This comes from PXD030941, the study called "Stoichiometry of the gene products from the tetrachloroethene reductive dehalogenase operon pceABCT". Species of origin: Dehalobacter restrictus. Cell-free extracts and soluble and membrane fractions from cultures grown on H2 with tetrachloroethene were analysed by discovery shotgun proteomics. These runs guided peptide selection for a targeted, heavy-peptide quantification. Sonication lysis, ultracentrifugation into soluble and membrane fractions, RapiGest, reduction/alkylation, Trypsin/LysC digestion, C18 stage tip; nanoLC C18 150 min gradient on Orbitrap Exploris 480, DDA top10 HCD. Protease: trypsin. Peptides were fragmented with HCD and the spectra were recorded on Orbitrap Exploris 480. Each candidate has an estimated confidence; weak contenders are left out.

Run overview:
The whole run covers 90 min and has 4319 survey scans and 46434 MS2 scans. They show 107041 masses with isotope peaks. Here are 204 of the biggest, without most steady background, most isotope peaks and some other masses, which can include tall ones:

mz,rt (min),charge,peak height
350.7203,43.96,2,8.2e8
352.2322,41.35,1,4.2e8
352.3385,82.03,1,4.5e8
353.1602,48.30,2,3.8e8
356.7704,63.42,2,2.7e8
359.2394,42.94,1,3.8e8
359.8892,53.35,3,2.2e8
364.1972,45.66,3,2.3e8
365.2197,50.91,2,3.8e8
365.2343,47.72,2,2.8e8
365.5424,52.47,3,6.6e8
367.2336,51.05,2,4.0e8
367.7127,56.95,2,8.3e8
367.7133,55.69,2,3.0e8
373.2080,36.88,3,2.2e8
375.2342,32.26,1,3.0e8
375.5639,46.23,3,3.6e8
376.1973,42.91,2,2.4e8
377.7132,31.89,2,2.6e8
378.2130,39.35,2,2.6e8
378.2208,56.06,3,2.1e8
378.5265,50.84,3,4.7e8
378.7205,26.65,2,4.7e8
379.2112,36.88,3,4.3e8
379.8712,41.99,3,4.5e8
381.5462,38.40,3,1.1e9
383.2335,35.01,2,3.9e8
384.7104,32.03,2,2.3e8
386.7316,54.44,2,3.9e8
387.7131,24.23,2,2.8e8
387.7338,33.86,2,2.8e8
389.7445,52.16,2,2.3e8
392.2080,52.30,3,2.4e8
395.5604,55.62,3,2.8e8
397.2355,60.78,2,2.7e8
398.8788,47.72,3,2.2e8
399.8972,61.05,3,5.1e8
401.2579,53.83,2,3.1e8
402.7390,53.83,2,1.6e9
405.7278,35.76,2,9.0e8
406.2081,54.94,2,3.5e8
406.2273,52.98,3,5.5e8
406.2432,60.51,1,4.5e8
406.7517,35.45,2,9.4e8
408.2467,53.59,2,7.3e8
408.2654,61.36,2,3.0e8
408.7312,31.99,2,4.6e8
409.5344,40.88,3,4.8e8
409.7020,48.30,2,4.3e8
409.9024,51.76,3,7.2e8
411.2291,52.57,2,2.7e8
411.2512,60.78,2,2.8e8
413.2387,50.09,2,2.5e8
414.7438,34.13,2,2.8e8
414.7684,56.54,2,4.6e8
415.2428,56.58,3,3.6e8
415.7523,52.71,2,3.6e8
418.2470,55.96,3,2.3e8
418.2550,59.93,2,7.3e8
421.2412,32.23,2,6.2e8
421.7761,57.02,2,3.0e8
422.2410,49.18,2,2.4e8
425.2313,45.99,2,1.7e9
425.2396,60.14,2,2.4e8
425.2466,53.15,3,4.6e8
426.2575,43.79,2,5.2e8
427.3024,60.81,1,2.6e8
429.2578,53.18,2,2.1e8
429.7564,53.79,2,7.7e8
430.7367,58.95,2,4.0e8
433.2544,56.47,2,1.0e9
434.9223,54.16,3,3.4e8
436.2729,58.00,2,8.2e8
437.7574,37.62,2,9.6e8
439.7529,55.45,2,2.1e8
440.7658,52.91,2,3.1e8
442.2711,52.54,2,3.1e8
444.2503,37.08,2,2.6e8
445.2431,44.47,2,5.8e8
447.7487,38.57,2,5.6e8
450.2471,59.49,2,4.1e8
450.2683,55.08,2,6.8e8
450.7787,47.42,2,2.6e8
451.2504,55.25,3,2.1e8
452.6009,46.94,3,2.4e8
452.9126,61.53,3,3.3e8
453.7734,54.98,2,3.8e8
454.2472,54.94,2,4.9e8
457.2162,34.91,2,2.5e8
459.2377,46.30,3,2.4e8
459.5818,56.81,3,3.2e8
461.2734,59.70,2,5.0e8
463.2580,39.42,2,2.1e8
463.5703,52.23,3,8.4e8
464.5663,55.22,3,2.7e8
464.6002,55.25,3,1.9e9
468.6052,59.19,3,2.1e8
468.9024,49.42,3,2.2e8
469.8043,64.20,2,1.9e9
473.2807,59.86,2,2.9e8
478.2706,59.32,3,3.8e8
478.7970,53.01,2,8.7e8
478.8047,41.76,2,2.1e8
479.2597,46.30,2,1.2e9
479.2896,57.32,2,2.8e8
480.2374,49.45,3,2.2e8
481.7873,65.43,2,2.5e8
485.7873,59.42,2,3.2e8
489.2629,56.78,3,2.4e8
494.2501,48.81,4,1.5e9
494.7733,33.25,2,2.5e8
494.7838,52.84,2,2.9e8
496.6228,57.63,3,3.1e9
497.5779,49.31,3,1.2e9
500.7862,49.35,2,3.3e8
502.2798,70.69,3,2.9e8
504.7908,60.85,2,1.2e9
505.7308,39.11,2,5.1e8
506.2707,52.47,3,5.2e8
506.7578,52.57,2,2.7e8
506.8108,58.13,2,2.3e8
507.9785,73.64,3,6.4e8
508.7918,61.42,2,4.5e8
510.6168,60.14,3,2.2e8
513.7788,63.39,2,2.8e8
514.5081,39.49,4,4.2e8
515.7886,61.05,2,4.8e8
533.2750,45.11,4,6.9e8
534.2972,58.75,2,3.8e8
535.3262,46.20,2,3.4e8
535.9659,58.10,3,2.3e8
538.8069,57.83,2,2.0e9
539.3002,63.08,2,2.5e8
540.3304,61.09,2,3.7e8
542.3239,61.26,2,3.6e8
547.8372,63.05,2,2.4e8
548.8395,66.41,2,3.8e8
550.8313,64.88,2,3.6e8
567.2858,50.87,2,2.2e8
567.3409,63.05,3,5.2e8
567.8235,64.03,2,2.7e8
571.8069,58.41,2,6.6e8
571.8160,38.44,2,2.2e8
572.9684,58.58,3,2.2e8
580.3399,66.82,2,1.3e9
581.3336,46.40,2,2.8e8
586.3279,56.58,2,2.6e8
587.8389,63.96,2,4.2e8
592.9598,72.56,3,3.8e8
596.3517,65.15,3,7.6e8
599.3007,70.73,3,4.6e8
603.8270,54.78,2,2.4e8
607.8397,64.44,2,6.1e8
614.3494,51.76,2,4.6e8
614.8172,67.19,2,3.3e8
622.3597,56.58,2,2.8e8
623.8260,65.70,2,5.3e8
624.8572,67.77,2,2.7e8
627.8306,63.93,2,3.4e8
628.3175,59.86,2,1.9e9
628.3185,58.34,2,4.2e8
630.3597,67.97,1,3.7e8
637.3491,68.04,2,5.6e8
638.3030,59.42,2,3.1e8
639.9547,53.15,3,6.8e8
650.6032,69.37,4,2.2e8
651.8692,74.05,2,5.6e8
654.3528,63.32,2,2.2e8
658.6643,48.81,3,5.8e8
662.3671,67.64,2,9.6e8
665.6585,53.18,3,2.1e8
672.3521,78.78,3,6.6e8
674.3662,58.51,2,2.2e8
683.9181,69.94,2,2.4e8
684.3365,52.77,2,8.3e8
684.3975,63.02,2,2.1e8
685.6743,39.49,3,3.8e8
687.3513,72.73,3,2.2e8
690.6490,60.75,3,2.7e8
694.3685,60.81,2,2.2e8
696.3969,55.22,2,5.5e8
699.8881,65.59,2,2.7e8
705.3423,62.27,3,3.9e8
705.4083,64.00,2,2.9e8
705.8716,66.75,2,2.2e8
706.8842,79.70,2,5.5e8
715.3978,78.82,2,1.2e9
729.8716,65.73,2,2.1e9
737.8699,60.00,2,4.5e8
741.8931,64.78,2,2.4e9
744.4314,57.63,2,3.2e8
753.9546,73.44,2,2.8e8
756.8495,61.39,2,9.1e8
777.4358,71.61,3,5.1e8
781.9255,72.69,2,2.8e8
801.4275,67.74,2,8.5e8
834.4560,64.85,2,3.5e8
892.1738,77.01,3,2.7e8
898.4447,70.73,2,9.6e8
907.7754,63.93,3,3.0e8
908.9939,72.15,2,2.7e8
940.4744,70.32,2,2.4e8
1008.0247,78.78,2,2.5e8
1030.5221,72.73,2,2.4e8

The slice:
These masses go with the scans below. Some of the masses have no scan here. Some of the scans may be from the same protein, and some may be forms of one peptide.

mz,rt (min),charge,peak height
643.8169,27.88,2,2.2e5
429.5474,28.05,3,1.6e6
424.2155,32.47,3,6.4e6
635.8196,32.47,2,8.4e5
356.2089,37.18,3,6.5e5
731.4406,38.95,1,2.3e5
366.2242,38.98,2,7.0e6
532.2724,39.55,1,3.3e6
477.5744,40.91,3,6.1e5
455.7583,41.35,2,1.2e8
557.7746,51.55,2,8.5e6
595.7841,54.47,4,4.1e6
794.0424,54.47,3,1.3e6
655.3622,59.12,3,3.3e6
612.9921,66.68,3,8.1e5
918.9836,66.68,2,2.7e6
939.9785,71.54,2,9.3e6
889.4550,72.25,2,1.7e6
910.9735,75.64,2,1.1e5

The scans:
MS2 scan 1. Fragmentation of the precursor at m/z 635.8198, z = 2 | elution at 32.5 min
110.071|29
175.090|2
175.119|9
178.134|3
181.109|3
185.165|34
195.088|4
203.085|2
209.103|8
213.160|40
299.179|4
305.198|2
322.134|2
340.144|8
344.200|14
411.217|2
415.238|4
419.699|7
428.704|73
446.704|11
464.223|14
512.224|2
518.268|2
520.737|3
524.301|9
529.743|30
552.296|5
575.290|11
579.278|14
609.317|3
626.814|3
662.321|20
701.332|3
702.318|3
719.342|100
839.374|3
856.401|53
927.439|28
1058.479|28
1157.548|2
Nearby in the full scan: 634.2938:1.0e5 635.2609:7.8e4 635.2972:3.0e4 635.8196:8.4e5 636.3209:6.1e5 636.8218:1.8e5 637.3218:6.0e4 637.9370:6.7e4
Peptide call: IVMAHGSGGNATR
Conf.: almost certain, 99%
Could also be: none in contention
Matched peaks: 175.119 -> y1 | 518.268 -> y5 | 575.290 -> y6 | 662.321 -> y7 | 719.342 -> y8 | 856.401 -> y9 | 428.704 -> y9^2 | 927.439 -> y10 | 464.223 -> y10^2 | 1058.479 -> y11 | 529.743 -> y11^2 | 1157.548 -> y12 | 579.278 -> y12^2 | 213.160 -> b2 | 344.200 -> b3 | 415.238 -> b4 | 552.296 -> b5 | 609.317 -> b6 | 701.332 -> y8-18 | 702.318 -> y8-17 | 839.374 -> y9-17 | 419.699 -> y9-18^2 | 520.737 -> y11-18^2 | 185.165 -> a2 | 524.301 -> a5 | 626.814 -> precursor-18^2 | 175.090 -> int MA-28 | 181.109 -> int AH-28 | 195.088 -> int HG | 203.085 -> int MA | 209.103 -> int AH | 340.144 -> int MAH | 110.071 -> immonium H

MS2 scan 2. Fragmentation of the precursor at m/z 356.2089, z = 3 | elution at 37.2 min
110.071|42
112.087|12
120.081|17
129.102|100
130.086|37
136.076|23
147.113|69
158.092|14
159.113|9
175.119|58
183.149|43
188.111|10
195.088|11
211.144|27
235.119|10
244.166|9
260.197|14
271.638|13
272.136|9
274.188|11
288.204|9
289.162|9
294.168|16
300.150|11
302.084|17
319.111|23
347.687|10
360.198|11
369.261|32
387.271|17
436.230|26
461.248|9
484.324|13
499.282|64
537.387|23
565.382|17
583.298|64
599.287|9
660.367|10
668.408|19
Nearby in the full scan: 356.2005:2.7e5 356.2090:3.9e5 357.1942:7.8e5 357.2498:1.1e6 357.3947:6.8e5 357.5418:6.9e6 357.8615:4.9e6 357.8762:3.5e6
Peptide call: RHIGTDVIR
Conf.: almost certain, 99%
Could also be: none in contention
Matched peaks: 175.119 -> y1 | 288.204 -> y2 | 387.271 -> y3 | 660.367 -> y6 | 294.168 -> b2 | 158.092 -> y1-17 | 369.261 -> y3-18 | 110.071 -> immonium H | 112.087 -> immonium R-17

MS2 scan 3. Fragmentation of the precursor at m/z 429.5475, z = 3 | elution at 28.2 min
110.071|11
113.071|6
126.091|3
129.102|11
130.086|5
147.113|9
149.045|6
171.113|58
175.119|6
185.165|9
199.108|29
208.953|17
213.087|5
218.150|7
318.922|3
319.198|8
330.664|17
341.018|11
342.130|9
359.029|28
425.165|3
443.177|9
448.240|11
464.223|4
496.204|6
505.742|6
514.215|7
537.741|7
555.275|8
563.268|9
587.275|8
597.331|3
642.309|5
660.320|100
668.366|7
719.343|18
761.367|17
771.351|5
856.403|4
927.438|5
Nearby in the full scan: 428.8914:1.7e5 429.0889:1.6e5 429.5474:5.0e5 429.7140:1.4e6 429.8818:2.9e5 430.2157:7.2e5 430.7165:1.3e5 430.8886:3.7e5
Compared with scan 1, the neutral mass is about 16.00 Da heavier. The peaks in common include scan 1's y1, y8, y9, y10 and y10^2. Shifted by that mass, divided by the ion's charge: scan 1's y11^2 to 537.741, y12^2 to 587.275.
Peptide call: IVM[Oxidation]AHGSGGNATR
Conf.: highly likely, 90%
Could also be: none in contention
Matched peaks: 175.119 -> y1 | 719.343 -> y8 | 856.403 -> y9 | 927.438 -> y10 | 464.223 -> y10^2 | 537.741 -> y11^2 | 587.275 -> y12^2 | 505.742 -> y11-64^2 | 555.275 -> y12-64^2 | 185.165 -> a2 | 110.071 -> immonium H

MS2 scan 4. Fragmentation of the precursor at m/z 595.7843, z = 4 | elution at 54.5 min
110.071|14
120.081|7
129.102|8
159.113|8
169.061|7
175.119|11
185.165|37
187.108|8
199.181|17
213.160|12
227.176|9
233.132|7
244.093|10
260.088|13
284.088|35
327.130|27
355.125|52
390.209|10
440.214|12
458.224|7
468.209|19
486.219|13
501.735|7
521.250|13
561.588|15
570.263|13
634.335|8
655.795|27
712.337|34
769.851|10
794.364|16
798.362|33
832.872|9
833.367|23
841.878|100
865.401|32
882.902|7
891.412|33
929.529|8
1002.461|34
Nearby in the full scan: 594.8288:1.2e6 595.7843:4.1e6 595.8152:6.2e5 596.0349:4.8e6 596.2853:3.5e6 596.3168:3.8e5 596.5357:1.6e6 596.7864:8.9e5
Peptide call: EGDALIVSGDLGNHHAC[Carbamidomethyl]IMSQR
Conf.: almost certain, 99%
Could also be: none in contention
Matched peaks: 175.119 -> y1 | 390.209 -> y3 | 521.250 -> y4 | 634.335 -> y5 | 794.364 -> y6 | 865.401 -> y7 | 1002.461 -> y8 | 501.735 -> y8^2 | 570.263 -> y9^2 | 655.795 -> y11^2 | 712.337 -> y12^2 | 769.851 -> y13^2 | 798.362 -> y14^2 | 841.878 -> y15^2 | 561.588 -> y15^3 | 891.412 -> y16^2 | 486.219 -> b5 | 832.872 -> y15-18^2 | 833.367 -> y15-17^2 | 882.902 -> y16-17^2 | 169.061 -> b2-18 | 284.088 -> b3-18 | 355.125 -> b4-18 | 468.209 -> b5-18 | 458.224 -> a5 | 159.113 -> int VS-28 | 185.165 -> int IV-28 | 187.108 -> int VS | 199.181 -> int LI-28 | 213.160 -> int IV | 227.176 -> int LI | 244.093 -> int GDA | 260.088 -> int SGD | 110.071 -> immonium H

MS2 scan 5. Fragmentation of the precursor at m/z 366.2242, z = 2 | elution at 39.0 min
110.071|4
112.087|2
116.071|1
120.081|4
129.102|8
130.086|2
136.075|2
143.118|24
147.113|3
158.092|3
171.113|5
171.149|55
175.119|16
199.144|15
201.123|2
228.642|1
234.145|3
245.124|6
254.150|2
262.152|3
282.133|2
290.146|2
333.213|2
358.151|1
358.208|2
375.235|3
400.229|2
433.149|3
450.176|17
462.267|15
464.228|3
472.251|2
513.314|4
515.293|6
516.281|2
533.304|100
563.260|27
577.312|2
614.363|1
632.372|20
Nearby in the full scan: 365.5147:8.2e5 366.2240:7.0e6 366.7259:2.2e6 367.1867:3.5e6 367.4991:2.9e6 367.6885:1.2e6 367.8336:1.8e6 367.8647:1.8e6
Peptide call: VVASLSR
Conf.: almost certain, 99%
Could also be: none in contention
Matched peaks: 175.119 -> y1 | 262.152 -> y2 | 375.235 -> y3 | 462.267 -> y4 | 533.304 -> y5 | 632.372 -> y6 | 199.144 -> b2 | 158.092 -> y1-17 | 245.124 -> y2-17 | 358.208 -> y3-17 | 515.293 -> y5-18 | 516.281 -> y5-17 | 614.363 -> y6-18 | 171.149 -> a2 | 143.118 -> int VA-28 | 171.113 -> int VA | 201.123 -> int SL | 112.087 -> immonium R-17

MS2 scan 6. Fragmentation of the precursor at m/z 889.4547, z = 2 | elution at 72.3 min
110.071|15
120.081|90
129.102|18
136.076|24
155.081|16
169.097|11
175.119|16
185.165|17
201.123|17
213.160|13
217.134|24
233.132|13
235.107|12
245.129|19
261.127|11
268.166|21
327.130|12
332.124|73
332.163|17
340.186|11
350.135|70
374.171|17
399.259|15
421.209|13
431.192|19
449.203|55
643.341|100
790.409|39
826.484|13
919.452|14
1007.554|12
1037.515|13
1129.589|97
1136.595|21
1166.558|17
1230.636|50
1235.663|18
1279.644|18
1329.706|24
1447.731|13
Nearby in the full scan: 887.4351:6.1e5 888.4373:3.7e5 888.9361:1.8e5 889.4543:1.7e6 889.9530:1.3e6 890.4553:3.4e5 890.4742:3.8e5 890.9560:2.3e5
Peptide call: DSFVVTPLEFPGGDIGK
Conf.: highly likely, 90%
Could also be: none in contention
Matched peaks: 643.341 -> y7 | 790.409 -> y8 | 919.452 -> y9 | 1129.589 -> y11 | 1230.636 -> y12 | 1329.706 -> y13 | 350.135 -> b3 | 449.203 -> b4 | 129.102 -> y1-18 | 332.124 -> b3-18 | 431.192 -> b4-18 | 421.209 -> a4 | 155.081 -> int PG | 201.123 -> int VT | 217.134 -> int FP-28 | 235.107 -> int SF | 245.129 -> int FP | 327.130 -> int PGGD | 340.186 -> int PLE | 374.171 -> int EFP | 120.081 -> immonium F

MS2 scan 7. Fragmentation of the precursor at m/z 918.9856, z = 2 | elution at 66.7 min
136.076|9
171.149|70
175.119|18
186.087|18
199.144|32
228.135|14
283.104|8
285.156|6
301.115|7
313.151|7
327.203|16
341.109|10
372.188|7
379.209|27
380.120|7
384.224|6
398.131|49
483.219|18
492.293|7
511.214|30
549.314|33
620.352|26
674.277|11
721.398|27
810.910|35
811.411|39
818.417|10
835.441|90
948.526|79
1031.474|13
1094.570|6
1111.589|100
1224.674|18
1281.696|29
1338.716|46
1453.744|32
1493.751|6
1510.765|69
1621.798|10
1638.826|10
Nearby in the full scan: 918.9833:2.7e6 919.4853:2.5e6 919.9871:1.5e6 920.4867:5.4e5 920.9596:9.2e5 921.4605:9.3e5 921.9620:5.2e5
Peptide call: VVQGN[Deamidated]GGLYINTAGLGFR
Conf.: almost certain, 99%
Could also be: none in contention
Matched peaks: 175.119 -> y1 | 379.209 -> y3 | 492.293 -> y4 | 549.314 -> y5 | 620.352 -> y6 | 721.398 -> y7 | 835.441 -> y8 | 948.526 -> y9 | 1111.589 -> y10 | 1224.674 -> y11 | 1281.696 -> y12 | 1338.716 -> y13 | 1453.744 -> y14 | 1510.765 -> y15 | 1638.826 -> y16 | 199.144 -> b2 | 327.203 -> b3 | 384.224 -> b4 | 818.417 -> y8-17 | 1094.570 -> y10-17 | 1493.751 -> y15-17 | 1621.798 -> y16-17 | 810.910 -> y16-18^2 | 171.149 -> a2 | 186.087 -> int QG | 228.135 -> int VQ | 285.156 -> int VQG | 301.115 -> int QGN[Deamidated] | 136.076 -> immonium Y | 811.411 -> y16-18^2 iso1

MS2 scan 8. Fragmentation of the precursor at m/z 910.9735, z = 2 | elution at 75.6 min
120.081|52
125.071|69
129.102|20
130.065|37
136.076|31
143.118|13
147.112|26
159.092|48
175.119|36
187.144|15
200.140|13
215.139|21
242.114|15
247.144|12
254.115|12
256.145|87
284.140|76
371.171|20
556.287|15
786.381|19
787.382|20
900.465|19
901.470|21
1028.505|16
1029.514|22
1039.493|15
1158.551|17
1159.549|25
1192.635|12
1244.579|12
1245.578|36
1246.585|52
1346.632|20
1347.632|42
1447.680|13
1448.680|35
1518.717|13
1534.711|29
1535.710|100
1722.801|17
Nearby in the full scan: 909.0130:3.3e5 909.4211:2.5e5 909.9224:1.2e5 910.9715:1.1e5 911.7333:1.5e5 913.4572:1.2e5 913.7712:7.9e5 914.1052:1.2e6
Peptide call: no confident match

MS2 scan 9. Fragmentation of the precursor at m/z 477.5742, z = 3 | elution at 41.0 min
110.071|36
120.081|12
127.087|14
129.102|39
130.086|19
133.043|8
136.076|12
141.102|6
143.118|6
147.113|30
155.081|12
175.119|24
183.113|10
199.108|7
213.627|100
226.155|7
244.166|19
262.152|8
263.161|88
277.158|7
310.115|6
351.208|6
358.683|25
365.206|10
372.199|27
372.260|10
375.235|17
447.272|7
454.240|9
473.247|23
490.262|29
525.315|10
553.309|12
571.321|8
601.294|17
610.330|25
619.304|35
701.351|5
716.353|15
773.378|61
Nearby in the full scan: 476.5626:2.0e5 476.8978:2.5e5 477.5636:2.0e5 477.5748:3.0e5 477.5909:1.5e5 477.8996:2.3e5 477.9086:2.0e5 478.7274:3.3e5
Peptide call: not identified

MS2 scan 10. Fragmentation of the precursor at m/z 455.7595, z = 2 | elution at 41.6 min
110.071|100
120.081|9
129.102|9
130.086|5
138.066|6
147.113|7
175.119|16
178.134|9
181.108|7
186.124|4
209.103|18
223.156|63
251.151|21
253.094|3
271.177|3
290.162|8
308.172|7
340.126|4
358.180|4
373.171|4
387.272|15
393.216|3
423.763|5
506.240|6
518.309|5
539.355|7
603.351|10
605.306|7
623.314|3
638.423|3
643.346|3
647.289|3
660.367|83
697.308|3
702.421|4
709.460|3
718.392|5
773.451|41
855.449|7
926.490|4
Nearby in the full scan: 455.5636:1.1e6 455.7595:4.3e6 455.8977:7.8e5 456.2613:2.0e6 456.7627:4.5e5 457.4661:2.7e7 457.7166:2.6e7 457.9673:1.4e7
Relative to scan 2, the neutral mass is about 156.10 Da lighter. The peaks in common include scan 2's y1, y3 and y6.
Peptide call: HIGTDVIR
Conf.: almost certain, 99%
Could also be: none in contention
Matched peaks: 175.119 -> y1 | 387.272 -> y3 | 603.351 -> y5 | 660.367 -> y6 | 773.451 -> y7 | 251.151 -> b2 | 308.172 -> b3 | 623.314 -> b6 | 271.177 -> y2-17 | 643.346 -> y6-17 | 290.162 -> b3-18 | 506.240 -> b5-18 | 605.306 -> b6-18 | 718.392 -> b7-18 | 223.156 -> a2 | 373.171 -> int GTDV | 110.071 -> immonium H

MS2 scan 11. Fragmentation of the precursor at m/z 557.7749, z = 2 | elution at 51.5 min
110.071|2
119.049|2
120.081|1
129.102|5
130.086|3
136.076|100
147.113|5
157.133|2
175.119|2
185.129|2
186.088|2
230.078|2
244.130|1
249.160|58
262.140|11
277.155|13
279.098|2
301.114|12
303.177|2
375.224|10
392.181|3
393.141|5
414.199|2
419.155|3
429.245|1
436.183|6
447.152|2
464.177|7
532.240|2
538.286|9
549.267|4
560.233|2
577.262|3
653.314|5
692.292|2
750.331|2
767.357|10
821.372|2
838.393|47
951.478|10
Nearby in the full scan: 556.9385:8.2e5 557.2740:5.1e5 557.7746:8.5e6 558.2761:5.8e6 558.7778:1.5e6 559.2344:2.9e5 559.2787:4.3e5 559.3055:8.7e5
Peptide call: YLANDYLDK
Conf.: almost certain, 99%
Could also be: none in contention
Matched peaks: 147.113 -> y1 | 262.140 -> y2 | 375.224 -> y3 | 538.286 -> y4 | 653.314 -> y5 | 767.357 -> y6 | 838.393 -> y7 | 951.478 -> y8 | 277.155 -> b2 | 577.262 -> b5 | 129.102 -> y1-18 | 130.086 -> y1-17 | 244.130 -> y2-18 | 750.331 -> y6-17 | 821.372 -> y7-17 | 560.233 -> b5-17 | 249.160 -> a2 | 549.267 -> a5 | 157.133 -> int LA-28 | 185.129 -> int LA | 186.088 -> int AN | 230.078 -> int ND | 279.098 -> int DY | 301.114 -> int AND | 392.181 -> int DYL | 393.141 -> int NDY | 414.199 -> int LAND | 464.177 -> int ANDY | 136.076 -> immonium Y

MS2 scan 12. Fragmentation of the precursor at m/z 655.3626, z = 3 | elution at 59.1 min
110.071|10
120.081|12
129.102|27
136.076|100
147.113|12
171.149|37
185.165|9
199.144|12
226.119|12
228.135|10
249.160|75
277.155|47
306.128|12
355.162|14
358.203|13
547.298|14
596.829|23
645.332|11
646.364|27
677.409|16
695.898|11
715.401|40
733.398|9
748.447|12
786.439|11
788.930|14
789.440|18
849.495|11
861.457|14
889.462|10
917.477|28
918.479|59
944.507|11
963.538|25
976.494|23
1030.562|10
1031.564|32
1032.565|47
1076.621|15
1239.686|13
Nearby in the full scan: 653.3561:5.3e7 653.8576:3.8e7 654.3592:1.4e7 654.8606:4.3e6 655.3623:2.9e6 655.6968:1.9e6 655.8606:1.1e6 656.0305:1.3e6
Peptide call: VVQGNGGLYINTAGLGFRK
Conf.: highly likely, 90%
Could also be: none in contention
Matched peaks: 147.113 -> y1 | 677.409 -> y6 | 748.447 -> y7 | 849.495 -> y8 | 963.538 -> y9 | 1076.621 -> y10 | 1239.686 -> y11 | 199.144 -> b2 | 129.102 -> y1-18 | 171.149 -> a2 | 228.135 -> int GGL | 120.081 -> immonium F | 136.076 -> immonium Y

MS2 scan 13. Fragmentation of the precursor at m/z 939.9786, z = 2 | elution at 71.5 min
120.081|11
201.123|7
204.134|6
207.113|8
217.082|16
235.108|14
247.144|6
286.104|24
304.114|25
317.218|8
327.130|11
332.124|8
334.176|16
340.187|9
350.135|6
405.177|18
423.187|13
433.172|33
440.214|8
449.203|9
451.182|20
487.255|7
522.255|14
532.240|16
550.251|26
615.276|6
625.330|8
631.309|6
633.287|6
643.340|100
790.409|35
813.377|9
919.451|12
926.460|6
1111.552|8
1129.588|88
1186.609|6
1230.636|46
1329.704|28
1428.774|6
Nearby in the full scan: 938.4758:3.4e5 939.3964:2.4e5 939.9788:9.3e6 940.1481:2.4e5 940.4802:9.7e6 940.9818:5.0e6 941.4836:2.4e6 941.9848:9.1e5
Compared with scan 6, the neutral mass is about 101.05 Da heavier. Recurring here: that scan's y7, y8, y9, y11, y12 and y13. Moved by the same mass: that scan's b3 to 451.182 (b4 here), b4 to 550.251 (b5 here).
Peptide call: TDSFVVTPLEFPGGDIGK
Conf.: almost certain, 99%
Could also be: none in contention
Matched peaks: 204.134 -> y2 | 317.218 -> y3 | 643.340 -> y7 | 790.409 -> y8 | 919.451 -> y9 | 1129.588 -> y11 | 1230.636 -> y12 | 1329.704 -> y13 | 1428.774 -> y14 | 217.082 -> b2 | 304.114 -> b3 | 451.182 -> b4 | 550.251 -> b5 | 625.330 -> y7-18 | 286.104 -> b3-18 | 433.172 -> b4-18 | 532.240 -> b5-18 | 631.309 -> b6-18 | 423.187 -> a4 | 522.255 -> a5 | 201.123 -> int VT | 207.113 -> int SF-28 | 235.108 -> int SF | 247.144 -> int FV | 327.130 -> int PGGD | 332.124 -> int DSF-18 | 334.176 -> int SFV | 340.187 -> int PLE | 350.135 -> int DSF | 440.214 -> int PGGDI | 449.203 -> int DSFV | 487.255 -> int PLEF | 120.081 -> immonium F

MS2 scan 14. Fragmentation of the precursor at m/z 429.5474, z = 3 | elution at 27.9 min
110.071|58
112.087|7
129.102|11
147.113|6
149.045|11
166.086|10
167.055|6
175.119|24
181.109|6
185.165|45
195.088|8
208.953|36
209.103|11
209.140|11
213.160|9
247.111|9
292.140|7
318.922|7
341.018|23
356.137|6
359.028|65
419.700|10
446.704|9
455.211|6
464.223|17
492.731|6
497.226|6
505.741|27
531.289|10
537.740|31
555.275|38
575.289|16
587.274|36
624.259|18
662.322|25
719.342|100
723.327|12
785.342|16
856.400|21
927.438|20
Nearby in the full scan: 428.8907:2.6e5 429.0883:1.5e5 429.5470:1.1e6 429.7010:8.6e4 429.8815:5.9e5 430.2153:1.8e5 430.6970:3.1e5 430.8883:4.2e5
Same precursor as scan 3 and at about the same time. Shared peaks include that scan's y1, y8, y9, y10, y10^2, y11^2 and y12^2.
Peptide call: IVM[Oxidation]AHGSGGNATR
Conf.: almost certain, 99%
Could also be: none in contention
Matched peaks: 175.119 -> y1 | 575.289 -> y6 | 662.322 -> y7 | 719.342 -> y8 | 856.400 -> y9 | 927.438 -> y10 | 464.223 -> y10^2 | 537.740 -> y11^2 | 587.274 -> y12^2 | 213.160 -> b2 | 419.700 -> y9-18^2 | 505.741 -> y11-64^2 | 555.275 -> y12-64^2 | 185.165 -> a2 | 181.109 -> int AH-28 | 195.088 -> int HG | 209.103 -> int AH | 247.111 -> int VM[Oxidation] | 356.137 -> int M[Oxidation]AH | 110.071 -> immonium H | 112.087 -> immonium R-17

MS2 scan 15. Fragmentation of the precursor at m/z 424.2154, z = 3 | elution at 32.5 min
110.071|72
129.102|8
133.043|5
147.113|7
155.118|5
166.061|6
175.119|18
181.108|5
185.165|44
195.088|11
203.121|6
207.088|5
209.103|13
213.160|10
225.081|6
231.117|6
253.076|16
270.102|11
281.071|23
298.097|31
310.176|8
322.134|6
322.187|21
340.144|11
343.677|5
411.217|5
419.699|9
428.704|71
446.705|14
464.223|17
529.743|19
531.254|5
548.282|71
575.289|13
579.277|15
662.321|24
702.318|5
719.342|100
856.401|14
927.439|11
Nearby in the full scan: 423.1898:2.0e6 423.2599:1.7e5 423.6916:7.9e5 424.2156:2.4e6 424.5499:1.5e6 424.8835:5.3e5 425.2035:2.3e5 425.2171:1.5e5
The same neutral mass as scan 1, in a different charge state and at about the same time. Shared peaks include scan 1's y7, y8, y9, y9^2, y10, y10^2, y11^2 and y12^2.
Peptide call: IVMAHGSGGNATR
Conf.: almost certain, 99%
Could also be: none in contention
Matched peaks: 175.119 -> y1 | 575.289 -> y6 | 662.321 -> y7 | 719.342 -> y8 | 856.401 -> y9 | 428.704 -> y9^2 | 927.439 -> y10 | 464.223 -> y10^2 | 529.743 -> y11^2 | 579.277 -> y12^2 | 213.160 -> b2 | 702.318 -> y8-17 | 419.699 -> y9-18^2 | 185.165 -> a2 | 181.108 -> int AH-28 | 195.088 -> int HG | 203.121 -> int VM-28 | 209.103 -> int AH | 231.117 -> int VM | 340.144 -> int MAH | 110.071 -> immonium H

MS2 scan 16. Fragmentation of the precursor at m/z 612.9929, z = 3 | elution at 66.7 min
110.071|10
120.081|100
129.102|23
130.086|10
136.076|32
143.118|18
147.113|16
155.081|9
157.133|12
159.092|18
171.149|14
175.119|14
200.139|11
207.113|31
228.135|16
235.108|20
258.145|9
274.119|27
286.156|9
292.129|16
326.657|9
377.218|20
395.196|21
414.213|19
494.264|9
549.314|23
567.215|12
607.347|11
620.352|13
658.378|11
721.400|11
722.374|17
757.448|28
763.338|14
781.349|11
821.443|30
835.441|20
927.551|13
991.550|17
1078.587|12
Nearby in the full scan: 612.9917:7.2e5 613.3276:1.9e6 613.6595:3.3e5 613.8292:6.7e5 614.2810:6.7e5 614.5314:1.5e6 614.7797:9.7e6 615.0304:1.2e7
The same neutral mass as scan 7, in a different charge state and at about the same time. The peaks in common include scan 7's y1, y5, y6, y7 and y8.
Peptide call: VVQGN[Deamidated]GGLYINTAGLGFR
Conf.: highly likely, 85%
Could also be: another sequence or form [less likely, 15%]
Matched peaks: 175.119 -> y1 | 549.314 -> y5 | 620.352 -> y6 | 721.400 -> y7 | 835.441 -> y8 | 171.149 -> a2 | 228.135 -> int GGL | 120.081 -> immonium F | 136.076 -> immonium Y

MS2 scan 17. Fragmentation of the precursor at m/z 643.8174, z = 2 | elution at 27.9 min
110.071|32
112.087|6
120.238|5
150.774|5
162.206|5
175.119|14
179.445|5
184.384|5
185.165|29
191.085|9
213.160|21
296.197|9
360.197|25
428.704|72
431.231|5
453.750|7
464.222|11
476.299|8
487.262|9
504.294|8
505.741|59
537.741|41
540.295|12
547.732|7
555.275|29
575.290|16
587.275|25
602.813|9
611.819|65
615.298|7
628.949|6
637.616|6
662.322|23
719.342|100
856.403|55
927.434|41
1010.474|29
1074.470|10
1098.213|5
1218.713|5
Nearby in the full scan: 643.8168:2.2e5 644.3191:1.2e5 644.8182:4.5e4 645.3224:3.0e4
Same neutral mass as scan 14, at another charge and at about the same time. Recurring here: scan 14's y6, y7, y8, y9, y10, y10^2, y11^2 and y12^2.
Peptide call: IVM[Oxidation]AHGSGGNATR
Conf.: almost certain, 99%
Could also be: none in contention
Matched peaks: 175.119 -> y1 | 575.290 -> y6 | 662.322 -> y7 | 719.342 -> y8 | 856.403 -> y9 | 428.704 -> y9^2 | 927.434 -> y10 | 464.222 -> y10^2 | 1074.470 -> y11 | 537.741 -> y11^2 | 587.275 -> y12^2 | 213.160 -> b2 | 360.197 -> b3 | 431.231 -> b4 | 1010.474 -> y11-64 | 505.741 -> y11-64^2 | 555.275 -> y12-64^2 | 296.197 -> b3-64 | 504.294 -> b5-64 | 185.165 -> a2 | 611.819 -> precursor-64^2 | 110.071 -> immonium H | 112.087 -> immonium R-17

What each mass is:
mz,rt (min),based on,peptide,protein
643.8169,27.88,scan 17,IVM[Oxidation]AHGSGGNATR,hypE
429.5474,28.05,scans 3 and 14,IVM[Oxidation]AHGSGGNATR,hypE
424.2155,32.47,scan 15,IVMAHGSGGNATR,hypE
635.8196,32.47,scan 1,IVMAHGSGGNATR,hypE
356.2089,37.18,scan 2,RHIGTDVIR,hypE
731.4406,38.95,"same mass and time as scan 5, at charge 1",VVASLSR,hypE
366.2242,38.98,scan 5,VVASLSR,hypE
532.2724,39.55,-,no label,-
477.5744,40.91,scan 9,no label,-
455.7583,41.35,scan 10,HIGTDVIR,hypE
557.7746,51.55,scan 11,YLANDYLDK,hypE
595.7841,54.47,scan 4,EGDALIVSGDLGNHHAC[Carbamidomethyl]IMSQR,hypE
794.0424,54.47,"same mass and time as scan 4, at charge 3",EGDALIVSGDLGNHHAC[Carbamidomethyl]IMSQR,hypE
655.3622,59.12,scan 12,VVQGNGGLYINTAGLGFRK,hypE
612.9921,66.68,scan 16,VVQGN[Deamidated]GGLYINTAGLGFR,hypE
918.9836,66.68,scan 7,VVQGN[Deamidated]GGLYINTAGLGFR,hypE
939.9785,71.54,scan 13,TDSFVVTPLEFPGGDIGK,hypE
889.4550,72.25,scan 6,DSFVVTPLEFPGGDIGK,hypE
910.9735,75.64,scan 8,no label,-

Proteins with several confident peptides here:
- Scans 1, 2, 3, 4, 5, 6, 7, 10, 11, 12, 13, 14, 15, 16 and 17: 10 peptides of Hydrogenase expression/formation protein HypE (hypE, A0A857DH70). These scans cover residues 3-15, 25-33, 51-68, 106-112, 128-146 and 149-179 of its 329 residues.